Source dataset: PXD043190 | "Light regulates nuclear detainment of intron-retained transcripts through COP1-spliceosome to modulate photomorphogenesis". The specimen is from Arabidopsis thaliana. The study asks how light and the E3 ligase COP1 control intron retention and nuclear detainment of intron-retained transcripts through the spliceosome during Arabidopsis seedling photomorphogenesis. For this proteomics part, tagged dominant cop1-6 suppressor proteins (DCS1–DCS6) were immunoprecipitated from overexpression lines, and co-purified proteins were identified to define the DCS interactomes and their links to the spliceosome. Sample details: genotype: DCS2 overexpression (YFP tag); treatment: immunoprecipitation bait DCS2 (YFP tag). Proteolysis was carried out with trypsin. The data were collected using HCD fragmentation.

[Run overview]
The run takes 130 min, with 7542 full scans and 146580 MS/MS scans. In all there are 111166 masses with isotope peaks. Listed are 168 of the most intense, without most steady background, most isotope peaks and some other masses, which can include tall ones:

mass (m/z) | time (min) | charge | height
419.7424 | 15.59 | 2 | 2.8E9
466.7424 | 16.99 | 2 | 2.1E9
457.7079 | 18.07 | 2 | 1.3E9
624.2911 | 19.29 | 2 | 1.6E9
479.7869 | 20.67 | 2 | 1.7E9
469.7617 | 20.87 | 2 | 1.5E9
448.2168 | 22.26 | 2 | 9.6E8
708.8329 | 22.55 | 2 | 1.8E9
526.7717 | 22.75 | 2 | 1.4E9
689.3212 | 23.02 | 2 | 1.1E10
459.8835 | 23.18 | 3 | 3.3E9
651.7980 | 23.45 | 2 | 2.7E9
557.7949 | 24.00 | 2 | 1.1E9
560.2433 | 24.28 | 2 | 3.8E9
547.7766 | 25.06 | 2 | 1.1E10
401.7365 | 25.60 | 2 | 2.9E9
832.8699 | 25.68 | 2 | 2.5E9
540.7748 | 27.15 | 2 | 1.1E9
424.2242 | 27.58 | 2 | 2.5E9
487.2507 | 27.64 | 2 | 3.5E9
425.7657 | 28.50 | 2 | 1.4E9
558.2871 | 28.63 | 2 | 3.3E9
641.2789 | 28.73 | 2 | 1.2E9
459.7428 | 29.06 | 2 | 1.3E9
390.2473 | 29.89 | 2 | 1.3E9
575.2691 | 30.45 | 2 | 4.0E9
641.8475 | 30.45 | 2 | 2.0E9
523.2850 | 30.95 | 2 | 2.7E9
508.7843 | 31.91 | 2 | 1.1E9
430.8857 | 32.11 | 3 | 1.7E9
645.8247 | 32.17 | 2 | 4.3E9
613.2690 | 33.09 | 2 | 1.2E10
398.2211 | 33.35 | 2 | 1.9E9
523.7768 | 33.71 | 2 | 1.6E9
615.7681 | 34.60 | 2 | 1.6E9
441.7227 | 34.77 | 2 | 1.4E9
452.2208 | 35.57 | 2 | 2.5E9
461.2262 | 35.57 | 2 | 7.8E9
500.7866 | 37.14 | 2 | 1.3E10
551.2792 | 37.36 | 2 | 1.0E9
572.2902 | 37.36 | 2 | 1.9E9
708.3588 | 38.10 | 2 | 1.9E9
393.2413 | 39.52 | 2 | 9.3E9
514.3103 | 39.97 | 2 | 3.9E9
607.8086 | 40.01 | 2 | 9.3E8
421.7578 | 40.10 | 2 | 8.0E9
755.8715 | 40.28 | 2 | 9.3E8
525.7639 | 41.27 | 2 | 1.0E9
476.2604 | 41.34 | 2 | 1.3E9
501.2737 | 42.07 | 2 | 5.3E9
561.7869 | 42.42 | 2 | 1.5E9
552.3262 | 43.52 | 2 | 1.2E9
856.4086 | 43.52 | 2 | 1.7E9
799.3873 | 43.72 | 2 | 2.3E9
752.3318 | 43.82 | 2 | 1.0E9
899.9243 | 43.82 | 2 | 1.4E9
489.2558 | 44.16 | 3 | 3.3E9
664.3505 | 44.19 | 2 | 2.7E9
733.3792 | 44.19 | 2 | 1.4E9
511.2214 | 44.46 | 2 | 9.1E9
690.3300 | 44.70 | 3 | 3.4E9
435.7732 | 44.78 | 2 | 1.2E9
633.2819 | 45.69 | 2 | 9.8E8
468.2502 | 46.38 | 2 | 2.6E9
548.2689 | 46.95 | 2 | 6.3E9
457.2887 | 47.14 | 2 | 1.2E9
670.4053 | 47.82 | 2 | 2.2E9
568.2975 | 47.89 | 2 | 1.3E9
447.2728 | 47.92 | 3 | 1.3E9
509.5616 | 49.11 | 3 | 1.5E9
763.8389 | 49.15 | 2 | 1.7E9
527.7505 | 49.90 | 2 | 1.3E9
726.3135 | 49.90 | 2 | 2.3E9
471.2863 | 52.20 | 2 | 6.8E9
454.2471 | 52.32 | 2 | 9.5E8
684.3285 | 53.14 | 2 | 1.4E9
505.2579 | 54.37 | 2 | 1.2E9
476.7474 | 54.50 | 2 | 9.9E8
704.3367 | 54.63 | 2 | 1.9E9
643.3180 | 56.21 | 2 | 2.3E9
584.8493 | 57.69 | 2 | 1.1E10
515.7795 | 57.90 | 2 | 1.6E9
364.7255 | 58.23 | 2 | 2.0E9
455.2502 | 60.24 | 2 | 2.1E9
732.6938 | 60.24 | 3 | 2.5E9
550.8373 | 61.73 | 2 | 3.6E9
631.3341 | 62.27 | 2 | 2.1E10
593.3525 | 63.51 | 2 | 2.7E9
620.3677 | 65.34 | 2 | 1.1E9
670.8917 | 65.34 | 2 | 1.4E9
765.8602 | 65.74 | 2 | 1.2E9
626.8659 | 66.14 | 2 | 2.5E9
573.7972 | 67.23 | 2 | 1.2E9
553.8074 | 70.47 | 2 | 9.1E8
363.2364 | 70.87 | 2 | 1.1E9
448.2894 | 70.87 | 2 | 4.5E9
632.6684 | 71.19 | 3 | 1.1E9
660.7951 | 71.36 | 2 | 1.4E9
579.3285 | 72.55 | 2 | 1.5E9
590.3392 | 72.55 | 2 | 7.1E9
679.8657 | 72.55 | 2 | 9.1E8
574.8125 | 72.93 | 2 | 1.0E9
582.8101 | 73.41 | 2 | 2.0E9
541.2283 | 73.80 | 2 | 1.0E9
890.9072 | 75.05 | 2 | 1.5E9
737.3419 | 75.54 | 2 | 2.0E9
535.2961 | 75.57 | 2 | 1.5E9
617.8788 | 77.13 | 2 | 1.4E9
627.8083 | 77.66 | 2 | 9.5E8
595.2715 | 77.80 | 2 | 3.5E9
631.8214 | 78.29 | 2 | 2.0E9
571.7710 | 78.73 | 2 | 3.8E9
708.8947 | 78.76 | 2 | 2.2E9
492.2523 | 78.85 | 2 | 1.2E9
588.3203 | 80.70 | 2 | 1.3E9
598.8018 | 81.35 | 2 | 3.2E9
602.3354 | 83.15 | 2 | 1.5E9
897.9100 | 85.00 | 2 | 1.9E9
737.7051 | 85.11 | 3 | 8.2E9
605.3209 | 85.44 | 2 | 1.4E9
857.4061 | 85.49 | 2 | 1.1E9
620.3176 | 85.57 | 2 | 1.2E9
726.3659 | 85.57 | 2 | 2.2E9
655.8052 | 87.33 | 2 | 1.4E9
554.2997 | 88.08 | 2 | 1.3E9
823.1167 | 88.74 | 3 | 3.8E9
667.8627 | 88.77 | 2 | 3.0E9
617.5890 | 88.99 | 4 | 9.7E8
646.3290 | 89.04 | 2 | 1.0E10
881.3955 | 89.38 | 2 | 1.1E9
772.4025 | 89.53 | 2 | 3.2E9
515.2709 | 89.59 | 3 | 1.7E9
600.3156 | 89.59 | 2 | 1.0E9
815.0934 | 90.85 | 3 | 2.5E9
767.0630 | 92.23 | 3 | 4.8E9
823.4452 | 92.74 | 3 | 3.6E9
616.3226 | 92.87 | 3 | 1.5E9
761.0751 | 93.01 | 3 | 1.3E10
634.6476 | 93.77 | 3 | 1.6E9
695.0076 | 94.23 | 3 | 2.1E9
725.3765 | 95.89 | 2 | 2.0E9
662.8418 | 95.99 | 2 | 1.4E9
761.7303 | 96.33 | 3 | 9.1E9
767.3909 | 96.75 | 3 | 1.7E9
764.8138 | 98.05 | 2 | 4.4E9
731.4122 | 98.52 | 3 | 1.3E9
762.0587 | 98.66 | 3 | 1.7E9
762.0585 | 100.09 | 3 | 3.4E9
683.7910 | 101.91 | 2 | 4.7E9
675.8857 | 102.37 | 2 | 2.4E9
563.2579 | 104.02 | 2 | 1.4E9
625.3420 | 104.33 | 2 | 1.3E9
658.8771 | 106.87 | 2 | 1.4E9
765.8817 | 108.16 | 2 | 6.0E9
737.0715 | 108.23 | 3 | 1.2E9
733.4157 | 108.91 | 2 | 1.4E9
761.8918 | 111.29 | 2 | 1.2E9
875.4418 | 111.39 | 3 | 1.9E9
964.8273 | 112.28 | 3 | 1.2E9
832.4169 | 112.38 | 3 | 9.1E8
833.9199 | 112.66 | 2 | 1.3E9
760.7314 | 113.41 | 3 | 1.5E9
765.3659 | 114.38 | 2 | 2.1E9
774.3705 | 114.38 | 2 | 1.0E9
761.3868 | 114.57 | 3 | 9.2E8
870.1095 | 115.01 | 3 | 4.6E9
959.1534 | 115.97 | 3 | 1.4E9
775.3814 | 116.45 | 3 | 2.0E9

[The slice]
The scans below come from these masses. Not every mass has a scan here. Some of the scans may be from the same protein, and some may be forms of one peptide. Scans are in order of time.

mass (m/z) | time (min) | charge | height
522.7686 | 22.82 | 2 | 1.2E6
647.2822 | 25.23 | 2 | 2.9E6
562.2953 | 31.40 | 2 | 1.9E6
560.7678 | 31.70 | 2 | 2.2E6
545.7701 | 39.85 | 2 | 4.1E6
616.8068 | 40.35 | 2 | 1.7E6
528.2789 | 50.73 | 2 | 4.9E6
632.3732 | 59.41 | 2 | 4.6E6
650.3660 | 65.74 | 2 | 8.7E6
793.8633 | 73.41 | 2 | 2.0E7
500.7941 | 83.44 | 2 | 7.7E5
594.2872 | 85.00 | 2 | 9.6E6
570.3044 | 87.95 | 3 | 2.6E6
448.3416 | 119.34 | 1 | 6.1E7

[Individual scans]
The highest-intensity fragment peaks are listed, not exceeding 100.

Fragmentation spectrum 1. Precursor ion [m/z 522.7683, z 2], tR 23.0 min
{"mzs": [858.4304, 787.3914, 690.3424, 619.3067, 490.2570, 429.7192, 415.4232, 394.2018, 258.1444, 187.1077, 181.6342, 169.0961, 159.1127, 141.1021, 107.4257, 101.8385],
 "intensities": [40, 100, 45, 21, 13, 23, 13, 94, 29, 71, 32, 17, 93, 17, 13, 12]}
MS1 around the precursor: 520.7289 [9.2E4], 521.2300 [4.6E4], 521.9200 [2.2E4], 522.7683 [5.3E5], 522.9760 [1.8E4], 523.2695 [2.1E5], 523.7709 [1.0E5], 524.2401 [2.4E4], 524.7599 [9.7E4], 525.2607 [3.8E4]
Matched peaks: y4 (490.2570), y5 (619.3067), y6 (690.3424), y7 (787.3914), y7²⁺ (394.2018), y8 (858.4304), y8²⁺ (429.7192), b2 (187.1077), b3 (258.1444), b2-H2O (169.0961), a2 (159.1127)
ID: SVAPAESEVR
ID confidence: 0.99
Could also be: n/a

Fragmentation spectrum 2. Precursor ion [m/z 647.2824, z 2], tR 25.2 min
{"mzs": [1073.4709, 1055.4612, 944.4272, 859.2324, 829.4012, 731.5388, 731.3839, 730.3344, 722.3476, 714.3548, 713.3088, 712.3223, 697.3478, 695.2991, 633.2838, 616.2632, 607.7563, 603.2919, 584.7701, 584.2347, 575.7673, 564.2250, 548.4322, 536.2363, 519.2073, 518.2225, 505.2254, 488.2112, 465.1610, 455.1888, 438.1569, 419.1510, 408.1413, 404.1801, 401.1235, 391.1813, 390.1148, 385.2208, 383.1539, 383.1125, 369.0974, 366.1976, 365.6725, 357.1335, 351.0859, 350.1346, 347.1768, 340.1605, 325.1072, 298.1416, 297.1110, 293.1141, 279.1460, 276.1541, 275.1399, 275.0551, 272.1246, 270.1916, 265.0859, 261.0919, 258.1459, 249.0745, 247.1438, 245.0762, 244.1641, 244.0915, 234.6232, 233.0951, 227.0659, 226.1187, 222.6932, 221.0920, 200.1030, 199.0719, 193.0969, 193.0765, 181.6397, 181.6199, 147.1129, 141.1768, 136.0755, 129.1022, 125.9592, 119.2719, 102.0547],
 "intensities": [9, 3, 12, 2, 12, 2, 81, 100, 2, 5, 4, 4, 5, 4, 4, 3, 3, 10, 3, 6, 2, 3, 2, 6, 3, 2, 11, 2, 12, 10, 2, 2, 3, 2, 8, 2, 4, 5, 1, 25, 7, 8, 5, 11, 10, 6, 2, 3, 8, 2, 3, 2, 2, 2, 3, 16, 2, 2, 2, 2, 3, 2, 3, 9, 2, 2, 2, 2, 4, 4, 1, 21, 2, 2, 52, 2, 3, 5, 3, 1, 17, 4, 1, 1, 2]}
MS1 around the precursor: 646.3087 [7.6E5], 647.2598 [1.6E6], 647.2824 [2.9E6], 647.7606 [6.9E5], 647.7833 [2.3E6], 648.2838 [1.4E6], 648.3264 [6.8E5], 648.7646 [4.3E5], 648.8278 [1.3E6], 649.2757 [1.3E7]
Matched peaks: y1 (147.1129), y2 (276.1541), y3 (391.1813), y4 (505.2254), y5 (633.2838), y6 (730.3344), y6²⁺ (365.6725), y7 (829.4012), y8 (944.4272), y9 (1073.4709), b2 (221.0920), b3 (350.1346), b4 (465.1610), b5 (564.2250), y1-H2O (129.1022), y2-H2O (258.1459), y5-NH3 (616.2632), y6-H2O (712.3223), y6-NH3 (713.3088), y9-H2O (1055.4612), a2 (193.0969), a5 (536.2363), int PQ (226.1187), int ED-H2O (227.0659), int ED (245.0762), int YE (293.1141), int PQN (340.1605), int YED (408.1413), int PQND (455.1888), Imm-E (102.0547), Imm-Y (136.0755)
ID: GYEDVPQNDEK
ID confidence: 0.99
Could also be: n/a

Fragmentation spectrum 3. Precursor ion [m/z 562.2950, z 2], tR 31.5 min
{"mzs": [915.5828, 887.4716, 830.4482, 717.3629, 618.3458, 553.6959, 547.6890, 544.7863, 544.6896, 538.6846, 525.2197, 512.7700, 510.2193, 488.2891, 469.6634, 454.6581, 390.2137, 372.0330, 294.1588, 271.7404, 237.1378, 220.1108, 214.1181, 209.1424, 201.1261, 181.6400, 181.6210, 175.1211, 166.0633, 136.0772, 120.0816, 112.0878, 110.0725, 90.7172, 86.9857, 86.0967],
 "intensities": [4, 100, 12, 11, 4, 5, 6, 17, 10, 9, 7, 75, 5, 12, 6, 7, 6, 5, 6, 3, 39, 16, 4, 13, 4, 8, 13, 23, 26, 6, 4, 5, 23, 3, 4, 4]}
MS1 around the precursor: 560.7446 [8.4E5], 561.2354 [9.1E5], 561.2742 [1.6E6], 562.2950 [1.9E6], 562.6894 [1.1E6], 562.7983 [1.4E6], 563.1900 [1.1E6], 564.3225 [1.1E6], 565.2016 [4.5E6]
Matched peaks: y1 (175.1211), y4 (488.2891), y6 (717.3629), y7 (830.4482), y8 (887.4716), y9²⁺ (512.7700), b2 (237.1378), b3 (294.1588), a2 (209.1424), Imm-L/I (86.0967), Imm-H (110.0725), Imm-R-NH3 (112.0878)
ID: VHGLNDIAER
ID confidence: 0.99
Could also be: n/a

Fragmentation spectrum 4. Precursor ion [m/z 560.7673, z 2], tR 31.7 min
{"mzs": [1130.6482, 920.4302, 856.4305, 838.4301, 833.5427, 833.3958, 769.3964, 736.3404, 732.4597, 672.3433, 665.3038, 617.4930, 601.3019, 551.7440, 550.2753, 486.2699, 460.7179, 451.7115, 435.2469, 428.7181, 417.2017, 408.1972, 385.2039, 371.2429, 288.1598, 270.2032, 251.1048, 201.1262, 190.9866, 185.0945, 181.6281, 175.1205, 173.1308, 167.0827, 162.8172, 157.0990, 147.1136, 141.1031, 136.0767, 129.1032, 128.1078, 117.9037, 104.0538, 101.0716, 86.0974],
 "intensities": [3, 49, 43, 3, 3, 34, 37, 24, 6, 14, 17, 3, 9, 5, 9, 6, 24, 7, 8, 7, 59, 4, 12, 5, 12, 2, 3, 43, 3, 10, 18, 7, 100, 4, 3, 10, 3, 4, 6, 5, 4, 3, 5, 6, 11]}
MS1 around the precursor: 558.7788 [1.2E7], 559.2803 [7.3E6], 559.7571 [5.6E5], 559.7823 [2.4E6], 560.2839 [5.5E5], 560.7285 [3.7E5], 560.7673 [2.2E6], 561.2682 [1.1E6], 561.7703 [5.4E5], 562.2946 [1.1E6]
Matched peaks: y1 (175.1205), y3 (435.2469), y4 (550.2753), y5 (665.3038), y6 (736.3404), y7 (833.3958), y7²⁺ (417.2017), y8 (920.4302), y8²⁺ (460.7179), b2 (201.1262), b3 (288.1598), y3-CH4SO (371.2429), y5-CH4SO (601.3019), y6-CH4SO (672.3433), y7-CH4SO (769.3964), y7-CH4SO²⁺ (385.2039), y7-H2O²⁺ (408.1972), y8-CH4SO (856.4305), y8-CH4SO²⁺ (428.7181), y8-H2O²⁺ (451.7115), a2 (173.1308), int SP-CO (157.0990), int SP-H2O (167.0827), int SP (185.0945), Imm-L/I (86.0974), Imm-M (104.0538)
ID: TVSPADDIM(+15.99)R
ID confidence: 0.99
Could also be: n/a

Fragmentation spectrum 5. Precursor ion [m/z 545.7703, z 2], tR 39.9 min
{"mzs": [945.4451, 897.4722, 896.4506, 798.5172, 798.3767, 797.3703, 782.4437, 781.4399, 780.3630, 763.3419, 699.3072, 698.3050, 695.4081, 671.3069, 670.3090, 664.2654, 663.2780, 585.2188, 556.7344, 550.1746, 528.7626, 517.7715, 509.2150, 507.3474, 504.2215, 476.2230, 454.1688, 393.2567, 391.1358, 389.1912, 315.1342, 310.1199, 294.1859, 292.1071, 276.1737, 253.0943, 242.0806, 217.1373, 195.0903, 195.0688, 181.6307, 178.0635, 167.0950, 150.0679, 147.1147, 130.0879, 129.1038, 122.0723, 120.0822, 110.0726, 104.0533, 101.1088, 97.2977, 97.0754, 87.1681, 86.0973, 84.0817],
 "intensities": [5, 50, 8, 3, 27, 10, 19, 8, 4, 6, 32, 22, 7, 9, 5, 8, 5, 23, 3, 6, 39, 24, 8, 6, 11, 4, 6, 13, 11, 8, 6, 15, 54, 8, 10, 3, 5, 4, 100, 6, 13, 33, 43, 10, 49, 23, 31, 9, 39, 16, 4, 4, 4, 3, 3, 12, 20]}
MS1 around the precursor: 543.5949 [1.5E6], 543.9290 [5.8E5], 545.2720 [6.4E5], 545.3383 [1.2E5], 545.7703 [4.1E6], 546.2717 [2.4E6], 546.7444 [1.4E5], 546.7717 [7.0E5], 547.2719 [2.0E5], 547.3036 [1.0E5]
Matched peaks: y1 (147.1147), y2 (294.1859), y3 (393.2567), y7 (781.4399), b2 (195.0903), b3 (310.1199), b5 (454.1688), b6 (585.2188), b7 (698.3050), b8 (797.3703), y1-H2O (129.1038), y1-NH3 (130.0879), y2-H2O (276.1737), b3-H2O (292.1071), a2 (167.0950), a7 (670.3090), int SGMI (389.1912), int DSGM (391.1358), Imm-K-NH3 (84.0817), Imm-L/I (86.0973), Imm-K (101.1088), Imm-M (104.0533), Imm-H (110.0726), Imm-F (120.0822)
ID: GHDSGMIVFK
ID confidence: 0.99
Could also be: n/a

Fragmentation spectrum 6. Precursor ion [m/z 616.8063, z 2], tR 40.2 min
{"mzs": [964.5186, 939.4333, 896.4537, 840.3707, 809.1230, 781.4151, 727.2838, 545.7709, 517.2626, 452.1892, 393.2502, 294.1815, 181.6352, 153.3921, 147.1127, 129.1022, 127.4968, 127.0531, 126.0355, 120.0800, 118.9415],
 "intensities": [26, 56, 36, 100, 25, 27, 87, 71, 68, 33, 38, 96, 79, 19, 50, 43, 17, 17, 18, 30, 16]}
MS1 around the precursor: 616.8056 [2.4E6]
Relative to scan 5, the neutral mass is about 142.07 Da heavier. Recurring here: scan 5's y1, y2 and y3. Moved by the same mass: that scan's b3 to 452.1892 (b5 here), b6 to 727.2838 (b8 here), b7 to 840.3707 (b9 here), b8 to 939.4333 (b10 here).
Matched peaks: y1 (147.1127), y2 (294.1815), y3 (393.2502), y8 (896.4537), y9²⁺ (517.2626), y10²⁺ (545.7709), b5 (452.1892), b8 (727.2838), b9 (840.3707), b10 (939.4333), y1-H2O (129.1022), Imm-F (120.0800)
ID: AAGHDSGMIVFK
ID confidence: 0.99
Could also be: n/a

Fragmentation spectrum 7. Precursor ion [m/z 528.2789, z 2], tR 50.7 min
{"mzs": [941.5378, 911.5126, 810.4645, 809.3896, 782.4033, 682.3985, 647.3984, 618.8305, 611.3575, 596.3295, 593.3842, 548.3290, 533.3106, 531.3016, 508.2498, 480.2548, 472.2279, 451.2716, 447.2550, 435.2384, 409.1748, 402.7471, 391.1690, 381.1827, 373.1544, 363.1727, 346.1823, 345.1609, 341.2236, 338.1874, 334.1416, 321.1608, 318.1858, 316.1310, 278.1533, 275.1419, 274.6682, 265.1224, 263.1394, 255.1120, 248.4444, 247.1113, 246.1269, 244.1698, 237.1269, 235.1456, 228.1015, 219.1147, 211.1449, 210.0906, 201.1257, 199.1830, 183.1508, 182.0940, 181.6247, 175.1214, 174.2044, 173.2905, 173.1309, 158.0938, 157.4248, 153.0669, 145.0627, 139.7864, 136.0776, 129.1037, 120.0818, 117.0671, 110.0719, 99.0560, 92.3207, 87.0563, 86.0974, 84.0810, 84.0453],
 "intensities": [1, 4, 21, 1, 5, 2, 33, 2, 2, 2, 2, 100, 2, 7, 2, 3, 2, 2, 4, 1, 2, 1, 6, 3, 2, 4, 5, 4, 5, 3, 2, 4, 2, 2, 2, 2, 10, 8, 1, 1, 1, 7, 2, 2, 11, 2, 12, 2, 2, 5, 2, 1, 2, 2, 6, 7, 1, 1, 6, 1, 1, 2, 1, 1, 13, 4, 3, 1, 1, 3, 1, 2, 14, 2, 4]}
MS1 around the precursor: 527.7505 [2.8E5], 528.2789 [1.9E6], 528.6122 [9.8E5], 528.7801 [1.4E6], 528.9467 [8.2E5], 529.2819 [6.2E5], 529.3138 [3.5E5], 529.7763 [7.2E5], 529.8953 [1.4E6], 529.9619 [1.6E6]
Matched peaks: y1 (175.1214), y2 (338.1874), y3 (451.2716), y4 (548.3290), y4²⁺ (274.6682), y5 (647.3984), y6 (810.4645), y7 (911.5126), b2 (145.0627), b4 (409.1748), b5 (508.2498), y1-NH3 (158.0938), y2-NH3 (321.1608), y4-NH3 (531.3016), y7-H2O²⁺ (447.2550), b3-H2O (228.1015), b4-H2O (391.1690), a2 (117.0671), a4 (381.1827), a5 (480.2548), int TY-CO (237.1269), int TY-H2O (247.1113), int TY (265.1224), Imm-L/I (86.0974), Imm-Y (136.0776)
ID: GSTYVPIYR
ID confidence: 0.99
Could also be: n/a

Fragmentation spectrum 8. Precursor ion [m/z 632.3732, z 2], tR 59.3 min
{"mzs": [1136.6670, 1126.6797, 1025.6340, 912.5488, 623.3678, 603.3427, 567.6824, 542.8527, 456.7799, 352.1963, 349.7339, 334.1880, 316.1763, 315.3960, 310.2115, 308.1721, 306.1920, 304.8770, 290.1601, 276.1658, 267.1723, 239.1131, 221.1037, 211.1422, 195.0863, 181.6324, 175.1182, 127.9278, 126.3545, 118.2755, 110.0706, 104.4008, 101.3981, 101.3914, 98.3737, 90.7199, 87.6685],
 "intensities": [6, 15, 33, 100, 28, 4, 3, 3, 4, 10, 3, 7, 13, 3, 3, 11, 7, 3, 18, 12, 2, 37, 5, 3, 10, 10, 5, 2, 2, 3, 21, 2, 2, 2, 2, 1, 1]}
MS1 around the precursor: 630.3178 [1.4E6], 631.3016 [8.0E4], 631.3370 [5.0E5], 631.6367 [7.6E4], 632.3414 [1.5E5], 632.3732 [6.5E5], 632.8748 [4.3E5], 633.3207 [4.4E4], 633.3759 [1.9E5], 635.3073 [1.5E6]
Matched peaks: y1 (175.1182), y2 (276.1658), y5 (603.3427), y8 (912.5488), y8²⁺ (456.7799), y9 (1025.6340), y10 (1126.6797), b2 (239.1131), b3 (352.1963), b2-H2O (221.1037), b3-H2O (334.1880), prec-H2O²⁺ (623.3678), int IP (211.1422), int PLV (310.2115), Imm-H (110.0706)
ID: HTIPLVVVETR
ID confidence: 0.99
Could also be: n/a

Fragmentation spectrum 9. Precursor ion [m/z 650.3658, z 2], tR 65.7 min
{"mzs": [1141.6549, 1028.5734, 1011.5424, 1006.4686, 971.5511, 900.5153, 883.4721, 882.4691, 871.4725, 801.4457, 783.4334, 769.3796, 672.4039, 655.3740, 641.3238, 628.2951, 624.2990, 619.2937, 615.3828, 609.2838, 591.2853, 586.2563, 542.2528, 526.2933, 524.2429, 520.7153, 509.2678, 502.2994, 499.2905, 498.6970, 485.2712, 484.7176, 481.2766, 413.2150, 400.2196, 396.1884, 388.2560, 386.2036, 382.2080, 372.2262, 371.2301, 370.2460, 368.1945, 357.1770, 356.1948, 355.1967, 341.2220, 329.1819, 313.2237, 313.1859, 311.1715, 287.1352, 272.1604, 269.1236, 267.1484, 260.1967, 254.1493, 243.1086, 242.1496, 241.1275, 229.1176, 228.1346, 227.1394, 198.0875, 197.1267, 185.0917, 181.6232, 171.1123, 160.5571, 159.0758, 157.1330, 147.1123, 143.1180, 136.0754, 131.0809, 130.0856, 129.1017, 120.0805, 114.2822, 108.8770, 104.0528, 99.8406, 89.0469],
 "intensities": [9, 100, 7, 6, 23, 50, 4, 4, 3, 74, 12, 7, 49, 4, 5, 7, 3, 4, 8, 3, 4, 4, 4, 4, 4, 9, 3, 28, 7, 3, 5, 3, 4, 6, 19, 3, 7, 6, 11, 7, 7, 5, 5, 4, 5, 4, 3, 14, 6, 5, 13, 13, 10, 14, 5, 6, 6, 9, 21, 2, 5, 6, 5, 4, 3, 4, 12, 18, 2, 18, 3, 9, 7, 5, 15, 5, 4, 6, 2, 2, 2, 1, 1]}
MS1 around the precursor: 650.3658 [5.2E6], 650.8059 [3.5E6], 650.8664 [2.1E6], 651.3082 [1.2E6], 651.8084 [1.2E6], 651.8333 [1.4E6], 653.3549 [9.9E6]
Matched peaks: y1 (147.1123), y2 (260.1967), y3 (388.2560), y4 (502.2994), y5 (615.3828), y6 (672.4039), y7 (801.4457), y8 (900.5153), y9 (971.5511), y10 (1028.5734), y11 (1141.6549), b2 (159.0758), b3 (272.1604), b4 (329.1819), b5 (400.2196), b6 (499.2905), y1-H2O (129.1017), y1-NH3 (130.0856), y3-H2O (370.2460), y3-NH3 (371.2301), y4-NH3 (485.2712), y6-NH3 (655.3740), y7-H2O (783.4334), y10-NH3 (1011.5424), b3-H2O (254.1493), b4-H2O (311.1715), b5-H2O (382.2080), b6-H2O (481.2766), a2 (131.0809), a5 (372.2262), int IG-CO (143.1180), int IG (171.1123), int IN (228.1346), int VE (229.1176), int QI (242.1496), int NQ (243.1086), int AIGA (313.1859), int INQ (356.1948), int GAVE (357.1770), int GINQ (413.2150)
ID: SAIGAVEGINQIK
ID confidence: 0.99
Could also be: n/a

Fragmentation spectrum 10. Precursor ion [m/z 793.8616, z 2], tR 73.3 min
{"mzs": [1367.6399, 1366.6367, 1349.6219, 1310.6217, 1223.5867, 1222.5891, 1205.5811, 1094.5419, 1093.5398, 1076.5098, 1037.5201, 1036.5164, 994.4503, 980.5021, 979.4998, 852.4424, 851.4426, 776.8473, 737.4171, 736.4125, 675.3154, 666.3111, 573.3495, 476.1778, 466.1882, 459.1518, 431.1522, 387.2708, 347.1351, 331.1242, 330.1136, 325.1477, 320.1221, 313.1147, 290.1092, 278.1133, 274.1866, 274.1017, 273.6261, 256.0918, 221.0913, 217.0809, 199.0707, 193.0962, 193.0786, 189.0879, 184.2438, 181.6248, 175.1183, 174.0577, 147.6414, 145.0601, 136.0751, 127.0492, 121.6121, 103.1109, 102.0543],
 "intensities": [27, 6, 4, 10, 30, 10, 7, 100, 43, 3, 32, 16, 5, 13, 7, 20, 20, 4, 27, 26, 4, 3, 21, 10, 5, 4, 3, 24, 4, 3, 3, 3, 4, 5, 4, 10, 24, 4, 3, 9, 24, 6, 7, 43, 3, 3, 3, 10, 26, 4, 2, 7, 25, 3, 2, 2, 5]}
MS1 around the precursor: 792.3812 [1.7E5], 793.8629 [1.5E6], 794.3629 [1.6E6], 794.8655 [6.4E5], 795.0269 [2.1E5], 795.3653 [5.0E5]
Matched peaks: y1 (175.1183), y2 (274.1866), y3 (387.2708), y4 (573.3495), y5 (736.4125), y6 (851.4426), y7 (979.4998), y8 (1036.5164), y9 (1093.5398), y10 (1222.5891), y12 (1366.6367), b2 (221.0913), b3 (278.1133), y9-NH3 (1076.5098), b4-H2O (347.1351), b5-H2O (476.1778), a2 (193.0962), int GS-H2O (127.0492), int GS (145.0601), int SE-CO (189.0879), int SE-H2O (199.0707), int SE (217.0809), int GSE-H2O (256.0918), int GSE (274.1017), int GSEG (331.1242), Imm-E (102.0543), Imm-Y (136.0751), y6+i (852.4424)
ID: GYGSEGGQDYWIVR
ID confidence: 0.99
Could also be: n/a

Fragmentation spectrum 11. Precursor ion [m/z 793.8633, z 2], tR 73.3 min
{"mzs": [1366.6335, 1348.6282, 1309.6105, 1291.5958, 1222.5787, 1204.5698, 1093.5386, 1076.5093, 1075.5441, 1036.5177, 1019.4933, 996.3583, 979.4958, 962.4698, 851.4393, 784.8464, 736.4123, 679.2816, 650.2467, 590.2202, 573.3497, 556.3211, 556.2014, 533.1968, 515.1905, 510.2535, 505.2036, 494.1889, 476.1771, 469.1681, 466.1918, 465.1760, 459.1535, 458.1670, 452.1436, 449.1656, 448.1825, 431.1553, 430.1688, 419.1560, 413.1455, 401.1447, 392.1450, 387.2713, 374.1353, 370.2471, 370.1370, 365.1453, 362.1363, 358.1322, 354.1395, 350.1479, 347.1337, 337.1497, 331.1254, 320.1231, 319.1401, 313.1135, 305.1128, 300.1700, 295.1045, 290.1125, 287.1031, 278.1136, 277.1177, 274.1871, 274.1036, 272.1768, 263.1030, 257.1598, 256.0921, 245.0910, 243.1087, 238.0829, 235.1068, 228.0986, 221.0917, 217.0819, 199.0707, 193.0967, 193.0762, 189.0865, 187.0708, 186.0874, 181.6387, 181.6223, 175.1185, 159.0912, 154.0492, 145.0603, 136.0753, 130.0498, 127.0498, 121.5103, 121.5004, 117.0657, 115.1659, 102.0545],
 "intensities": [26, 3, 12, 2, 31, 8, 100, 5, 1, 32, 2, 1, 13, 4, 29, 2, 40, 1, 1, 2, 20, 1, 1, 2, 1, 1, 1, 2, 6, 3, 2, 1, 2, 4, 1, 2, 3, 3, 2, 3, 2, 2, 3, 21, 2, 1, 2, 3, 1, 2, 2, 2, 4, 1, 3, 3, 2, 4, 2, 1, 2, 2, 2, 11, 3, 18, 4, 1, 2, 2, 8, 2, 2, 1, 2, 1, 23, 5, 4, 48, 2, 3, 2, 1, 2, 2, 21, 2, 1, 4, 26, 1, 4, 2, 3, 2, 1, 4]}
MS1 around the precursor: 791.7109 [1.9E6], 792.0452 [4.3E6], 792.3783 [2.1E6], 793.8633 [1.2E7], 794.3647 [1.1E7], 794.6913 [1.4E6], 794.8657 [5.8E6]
Same precursor as scan 10 and at about the same time. Shared peaks include that scan's y4, y5, y6, y7, y8, y9, y10 and y12.
Matched peaks: y1 (175.1185), y2 (274.1871), y3 (387.2713), y4 (573.3497), y5 (736.4123), y6 (851.4393), y7 (979.4958), y8 (1036.5177), y9 (1093.5386), y10 (1222.5787), y11 (1309.6105), y12 (1366.6335), b2 (221.0917), b3 (278.1136), b4 (365.1453), b5 (494.1889), y2-NH3 (257.1598), y3-NH3 (370.2471), y4-NH3 (556.3211), y7-NH3 (962.4698), y8-NH3 (1019.4933), y8-NH3²⁺ (510.2535), y9-NH3 (1076.5093), y10-H2O (1204.5698), y11-H2O (1291.5958), y12-H2O (1348.6282), b4-H2O (347.1337), b5-H2O (476.1771), b6-H2O (533.1968), b7-H2O (590.2202), b10-H2O (996.3583), a2 (193.0967), a4 (337.1497), a5 (466.1918), int GS-CO (117.0657), int GS-H2O (127.0498), int GS (145.0603), int GQ (186.0874), int EG (187.0708), int SE-CO (189.0865), int SE-H2O (199.0707), int SE (217.0819), int GGQ (243.1087), int GSE-H2O (256.0921), int WI-CO (272.1768), int GSE (274.1036), int WI (300.1700), int GSEG (331.1254), int YW (350.1479), int GGQD (358.1322), int DYW (465.1760), Imm-E (102.0545), Imm-Y (136.0753), Imm-W (159.0912)
ID: GYGSEGGQDYWIVR
ID confidence: 0.99
Could also be: n/a

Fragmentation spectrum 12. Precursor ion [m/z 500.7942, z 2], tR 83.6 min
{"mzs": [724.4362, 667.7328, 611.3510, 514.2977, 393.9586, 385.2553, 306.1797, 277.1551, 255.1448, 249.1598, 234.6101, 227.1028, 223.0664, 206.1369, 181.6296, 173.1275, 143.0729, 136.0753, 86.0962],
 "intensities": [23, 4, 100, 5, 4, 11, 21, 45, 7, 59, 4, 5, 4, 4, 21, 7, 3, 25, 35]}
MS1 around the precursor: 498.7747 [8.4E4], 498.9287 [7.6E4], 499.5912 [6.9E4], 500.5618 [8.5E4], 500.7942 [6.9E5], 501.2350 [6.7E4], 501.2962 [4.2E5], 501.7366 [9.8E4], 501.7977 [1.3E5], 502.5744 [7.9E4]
Matched peaks: y3 (385.2553), y4 (514.2977), y5 (611.3510), y5²⁺ (306.1797), y6 (724.4362), b2 (277.1551), y2-NH3 (255.1448), a2 (249.1598), int PE (227.1028), Imm-L/I (86.0962), Imm-Y (136.0753)
ID: LYIPEIPR
ID confidence: 0.99
Could also be: n/a

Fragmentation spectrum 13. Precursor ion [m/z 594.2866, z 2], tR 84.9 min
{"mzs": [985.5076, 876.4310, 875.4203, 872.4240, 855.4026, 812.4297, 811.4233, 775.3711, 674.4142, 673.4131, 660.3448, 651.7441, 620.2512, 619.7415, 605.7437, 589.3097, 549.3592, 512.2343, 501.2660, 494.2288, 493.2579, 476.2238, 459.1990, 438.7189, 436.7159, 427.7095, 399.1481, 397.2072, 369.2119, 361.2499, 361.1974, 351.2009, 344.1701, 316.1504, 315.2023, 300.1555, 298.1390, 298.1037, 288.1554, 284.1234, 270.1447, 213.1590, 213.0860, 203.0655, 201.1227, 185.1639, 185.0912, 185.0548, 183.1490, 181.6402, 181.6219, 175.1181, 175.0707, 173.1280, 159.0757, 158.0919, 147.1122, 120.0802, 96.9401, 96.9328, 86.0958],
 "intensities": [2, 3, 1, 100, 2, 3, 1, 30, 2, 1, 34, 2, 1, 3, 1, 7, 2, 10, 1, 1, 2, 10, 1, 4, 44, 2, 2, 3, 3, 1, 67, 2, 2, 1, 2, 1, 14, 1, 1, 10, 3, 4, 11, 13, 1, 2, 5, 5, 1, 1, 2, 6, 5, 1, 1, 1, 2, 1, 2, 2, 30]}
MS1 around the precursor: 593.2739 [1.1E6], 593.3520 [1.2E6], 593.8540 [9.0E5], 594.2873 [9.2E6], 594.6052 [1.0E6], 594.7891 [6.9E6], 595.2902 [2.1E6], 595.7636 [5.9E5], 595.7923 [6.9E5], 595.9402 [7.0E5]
Matched peaks: y1 (175.1181), y2 (361.1974), y3 (476.2238), y4 (589.3097), y5 (660.3448), y6 (775.3711), y7 (872.4240), y7²⁺ (436.7159), y8 (985.5076), y8²⁺ (493.2579), b2 (203.0655), b3 (316.1504), y1-NH3 (158.0919), y2-NH3 (344.1701), y3-NH3 (459.1990), y7-NH3 (855.4026), y7-H2O²⁺ (427.7095), b2-H2O (185.0548), b3-H2O (298.1390), a2 (175.0707), a3 (288.1554), int SL-CO (173.1280), int PD-CO (185.0912), int SL (201.1227), int PD (213.0860), int PDA (284.1234), int DAI (300.1555), int LPDA (397.2072), int PDAID (512.2343), Imm-L/I (86.0958)
ID: DSLPDAIDWR
ID confidence: 0.99
Could also be: n/a

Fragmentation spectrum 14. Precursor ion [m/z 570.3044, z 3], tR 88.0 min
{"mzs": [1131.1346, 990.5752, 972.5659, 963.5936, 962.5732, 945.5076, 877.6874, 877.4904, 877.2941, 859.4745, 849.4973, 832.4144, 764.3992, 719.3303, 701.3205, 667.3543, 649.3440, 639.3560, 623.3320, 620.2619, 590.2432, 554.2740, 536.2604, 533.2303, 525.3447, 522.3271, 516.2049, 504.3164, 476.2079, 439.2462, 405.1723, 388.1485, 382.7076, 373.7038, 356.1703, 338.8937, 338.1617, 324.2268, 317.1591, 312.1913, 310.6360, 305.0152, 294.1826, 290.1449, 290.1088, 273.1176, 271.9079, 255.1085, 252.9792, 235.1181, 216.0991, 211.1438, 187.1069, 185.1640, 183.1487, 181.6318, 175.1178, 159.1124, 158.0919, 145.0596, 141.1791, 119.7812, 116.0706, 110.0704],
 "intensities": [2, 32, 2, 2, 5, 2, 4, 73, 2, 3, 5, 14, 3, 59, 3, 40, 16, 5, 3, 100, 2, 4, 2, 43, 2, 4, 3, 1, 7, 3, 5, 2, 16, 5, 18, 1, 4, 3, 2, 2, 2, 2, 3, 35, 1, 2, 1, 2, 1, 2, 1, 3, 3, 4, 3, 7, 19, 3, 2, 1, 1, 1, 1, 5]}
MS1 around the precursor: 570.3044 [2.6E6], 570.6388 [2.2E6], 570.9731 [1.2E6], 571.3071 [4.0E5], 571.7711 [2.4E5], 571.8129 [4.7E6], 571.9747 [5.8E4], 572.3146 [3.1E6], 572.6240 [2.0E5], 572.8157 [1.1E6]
Matched peaks: y1 (175.1178), y2 (290.1449), y3 (405.1723), y4 (476.2079), y5 (533.2303), y6 (620.2619), y6²⁺ (310.6360), y7 (719.3303), y8 (832.4144), b3 (356.1703), b5 (554.2740), b6 (667.3543), b7²⁺ (382.7076), b8 (877.4904), b8²⁺ (439.2462), b9 (990.5752), y1-NH3 (158.0919), y2-NH3 (273.1176), y3-NH3 (388.1485), y5-NH3 (516.2049), y7-H2O (701.3205), b3-H2O (338.1617), b5-H2O (536.2604), b6-H2O (649.3440), b7-H2O²⁺ (373.7038), b8-H2O (859.4745), b9-H2O (972.5659), a6 (639.3560), a8 (849.4973), a9 (962.5732), int SG (145.0596), int VS-CO (159.1124), int LP-CO (183.1487), int VS (187.1069), int LP (211.1438), int SGA (216.0991), int HP (235.1181), int PTL-H2O (294.1826), int PTL (312.1913), int LPL (324.2268), int PTLPL (522.3271), Imm-H (110.0704)
ID: AFHPTLPLIVSGADDR
ID confidence: 0.99
Could also be: n/a

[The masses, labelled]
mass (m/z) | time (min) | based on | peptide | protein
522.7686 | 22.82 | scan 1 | SVAPAESEVR | At1g29350/F15D2_27 (Q8W0Z3)
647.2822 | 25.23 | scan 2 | GYEDVPQNDEK | RD21C
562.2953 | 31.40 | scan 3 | VHGLNDIAER | At1g62020
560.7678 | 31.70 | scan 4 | TVSPADDIM(+15.99)R | At1g62020
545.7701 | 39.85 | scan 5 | GHDSGMIVFK | At1g62020
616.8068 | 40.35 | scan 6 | AAGHDSGMIVFK | At1g62020
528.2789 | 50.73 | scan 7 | GSTYVPIYR | At1g62020
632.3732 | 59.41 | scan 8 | HTIPLVVVETR | At1g62020
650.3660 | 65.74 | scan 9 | SAIGAVEGINQIK | RD21C
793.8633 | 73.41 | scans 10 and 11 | GYGSEGGQDYWIVR | RD21C
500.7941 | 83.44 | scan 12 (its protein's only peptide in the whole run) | LYIPEIPR | Serine aminopeptidase S33 domain-containing protein (A0A5S9WSG6) (rests on one peptide)
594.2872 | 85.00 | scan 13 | DSLPDAIDWR | RD21C
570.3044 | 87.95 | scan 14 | AFHPTLPLIVSGADDR | At1g62020
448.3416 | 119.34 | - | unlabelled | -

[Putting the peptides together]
- Scans 2, 9, 10, 11 and 13: 4 peptides of Probable cysteine protease RD21C (RD21C, Q9LT78). These scans cover residues 127-136, 157-169, 240-250 and 296-309 of its 452 residues.
- Scans 3, 4, 5, 6, 7, 8 and 14: 7 peptides of Coatomer subunit alpha-1 (At1g62020, Q94A40). These scans cover residues 171-180, 211-226, 306-317, 766-775, 1030-1040 and 1162-1170 of its 1216 residues.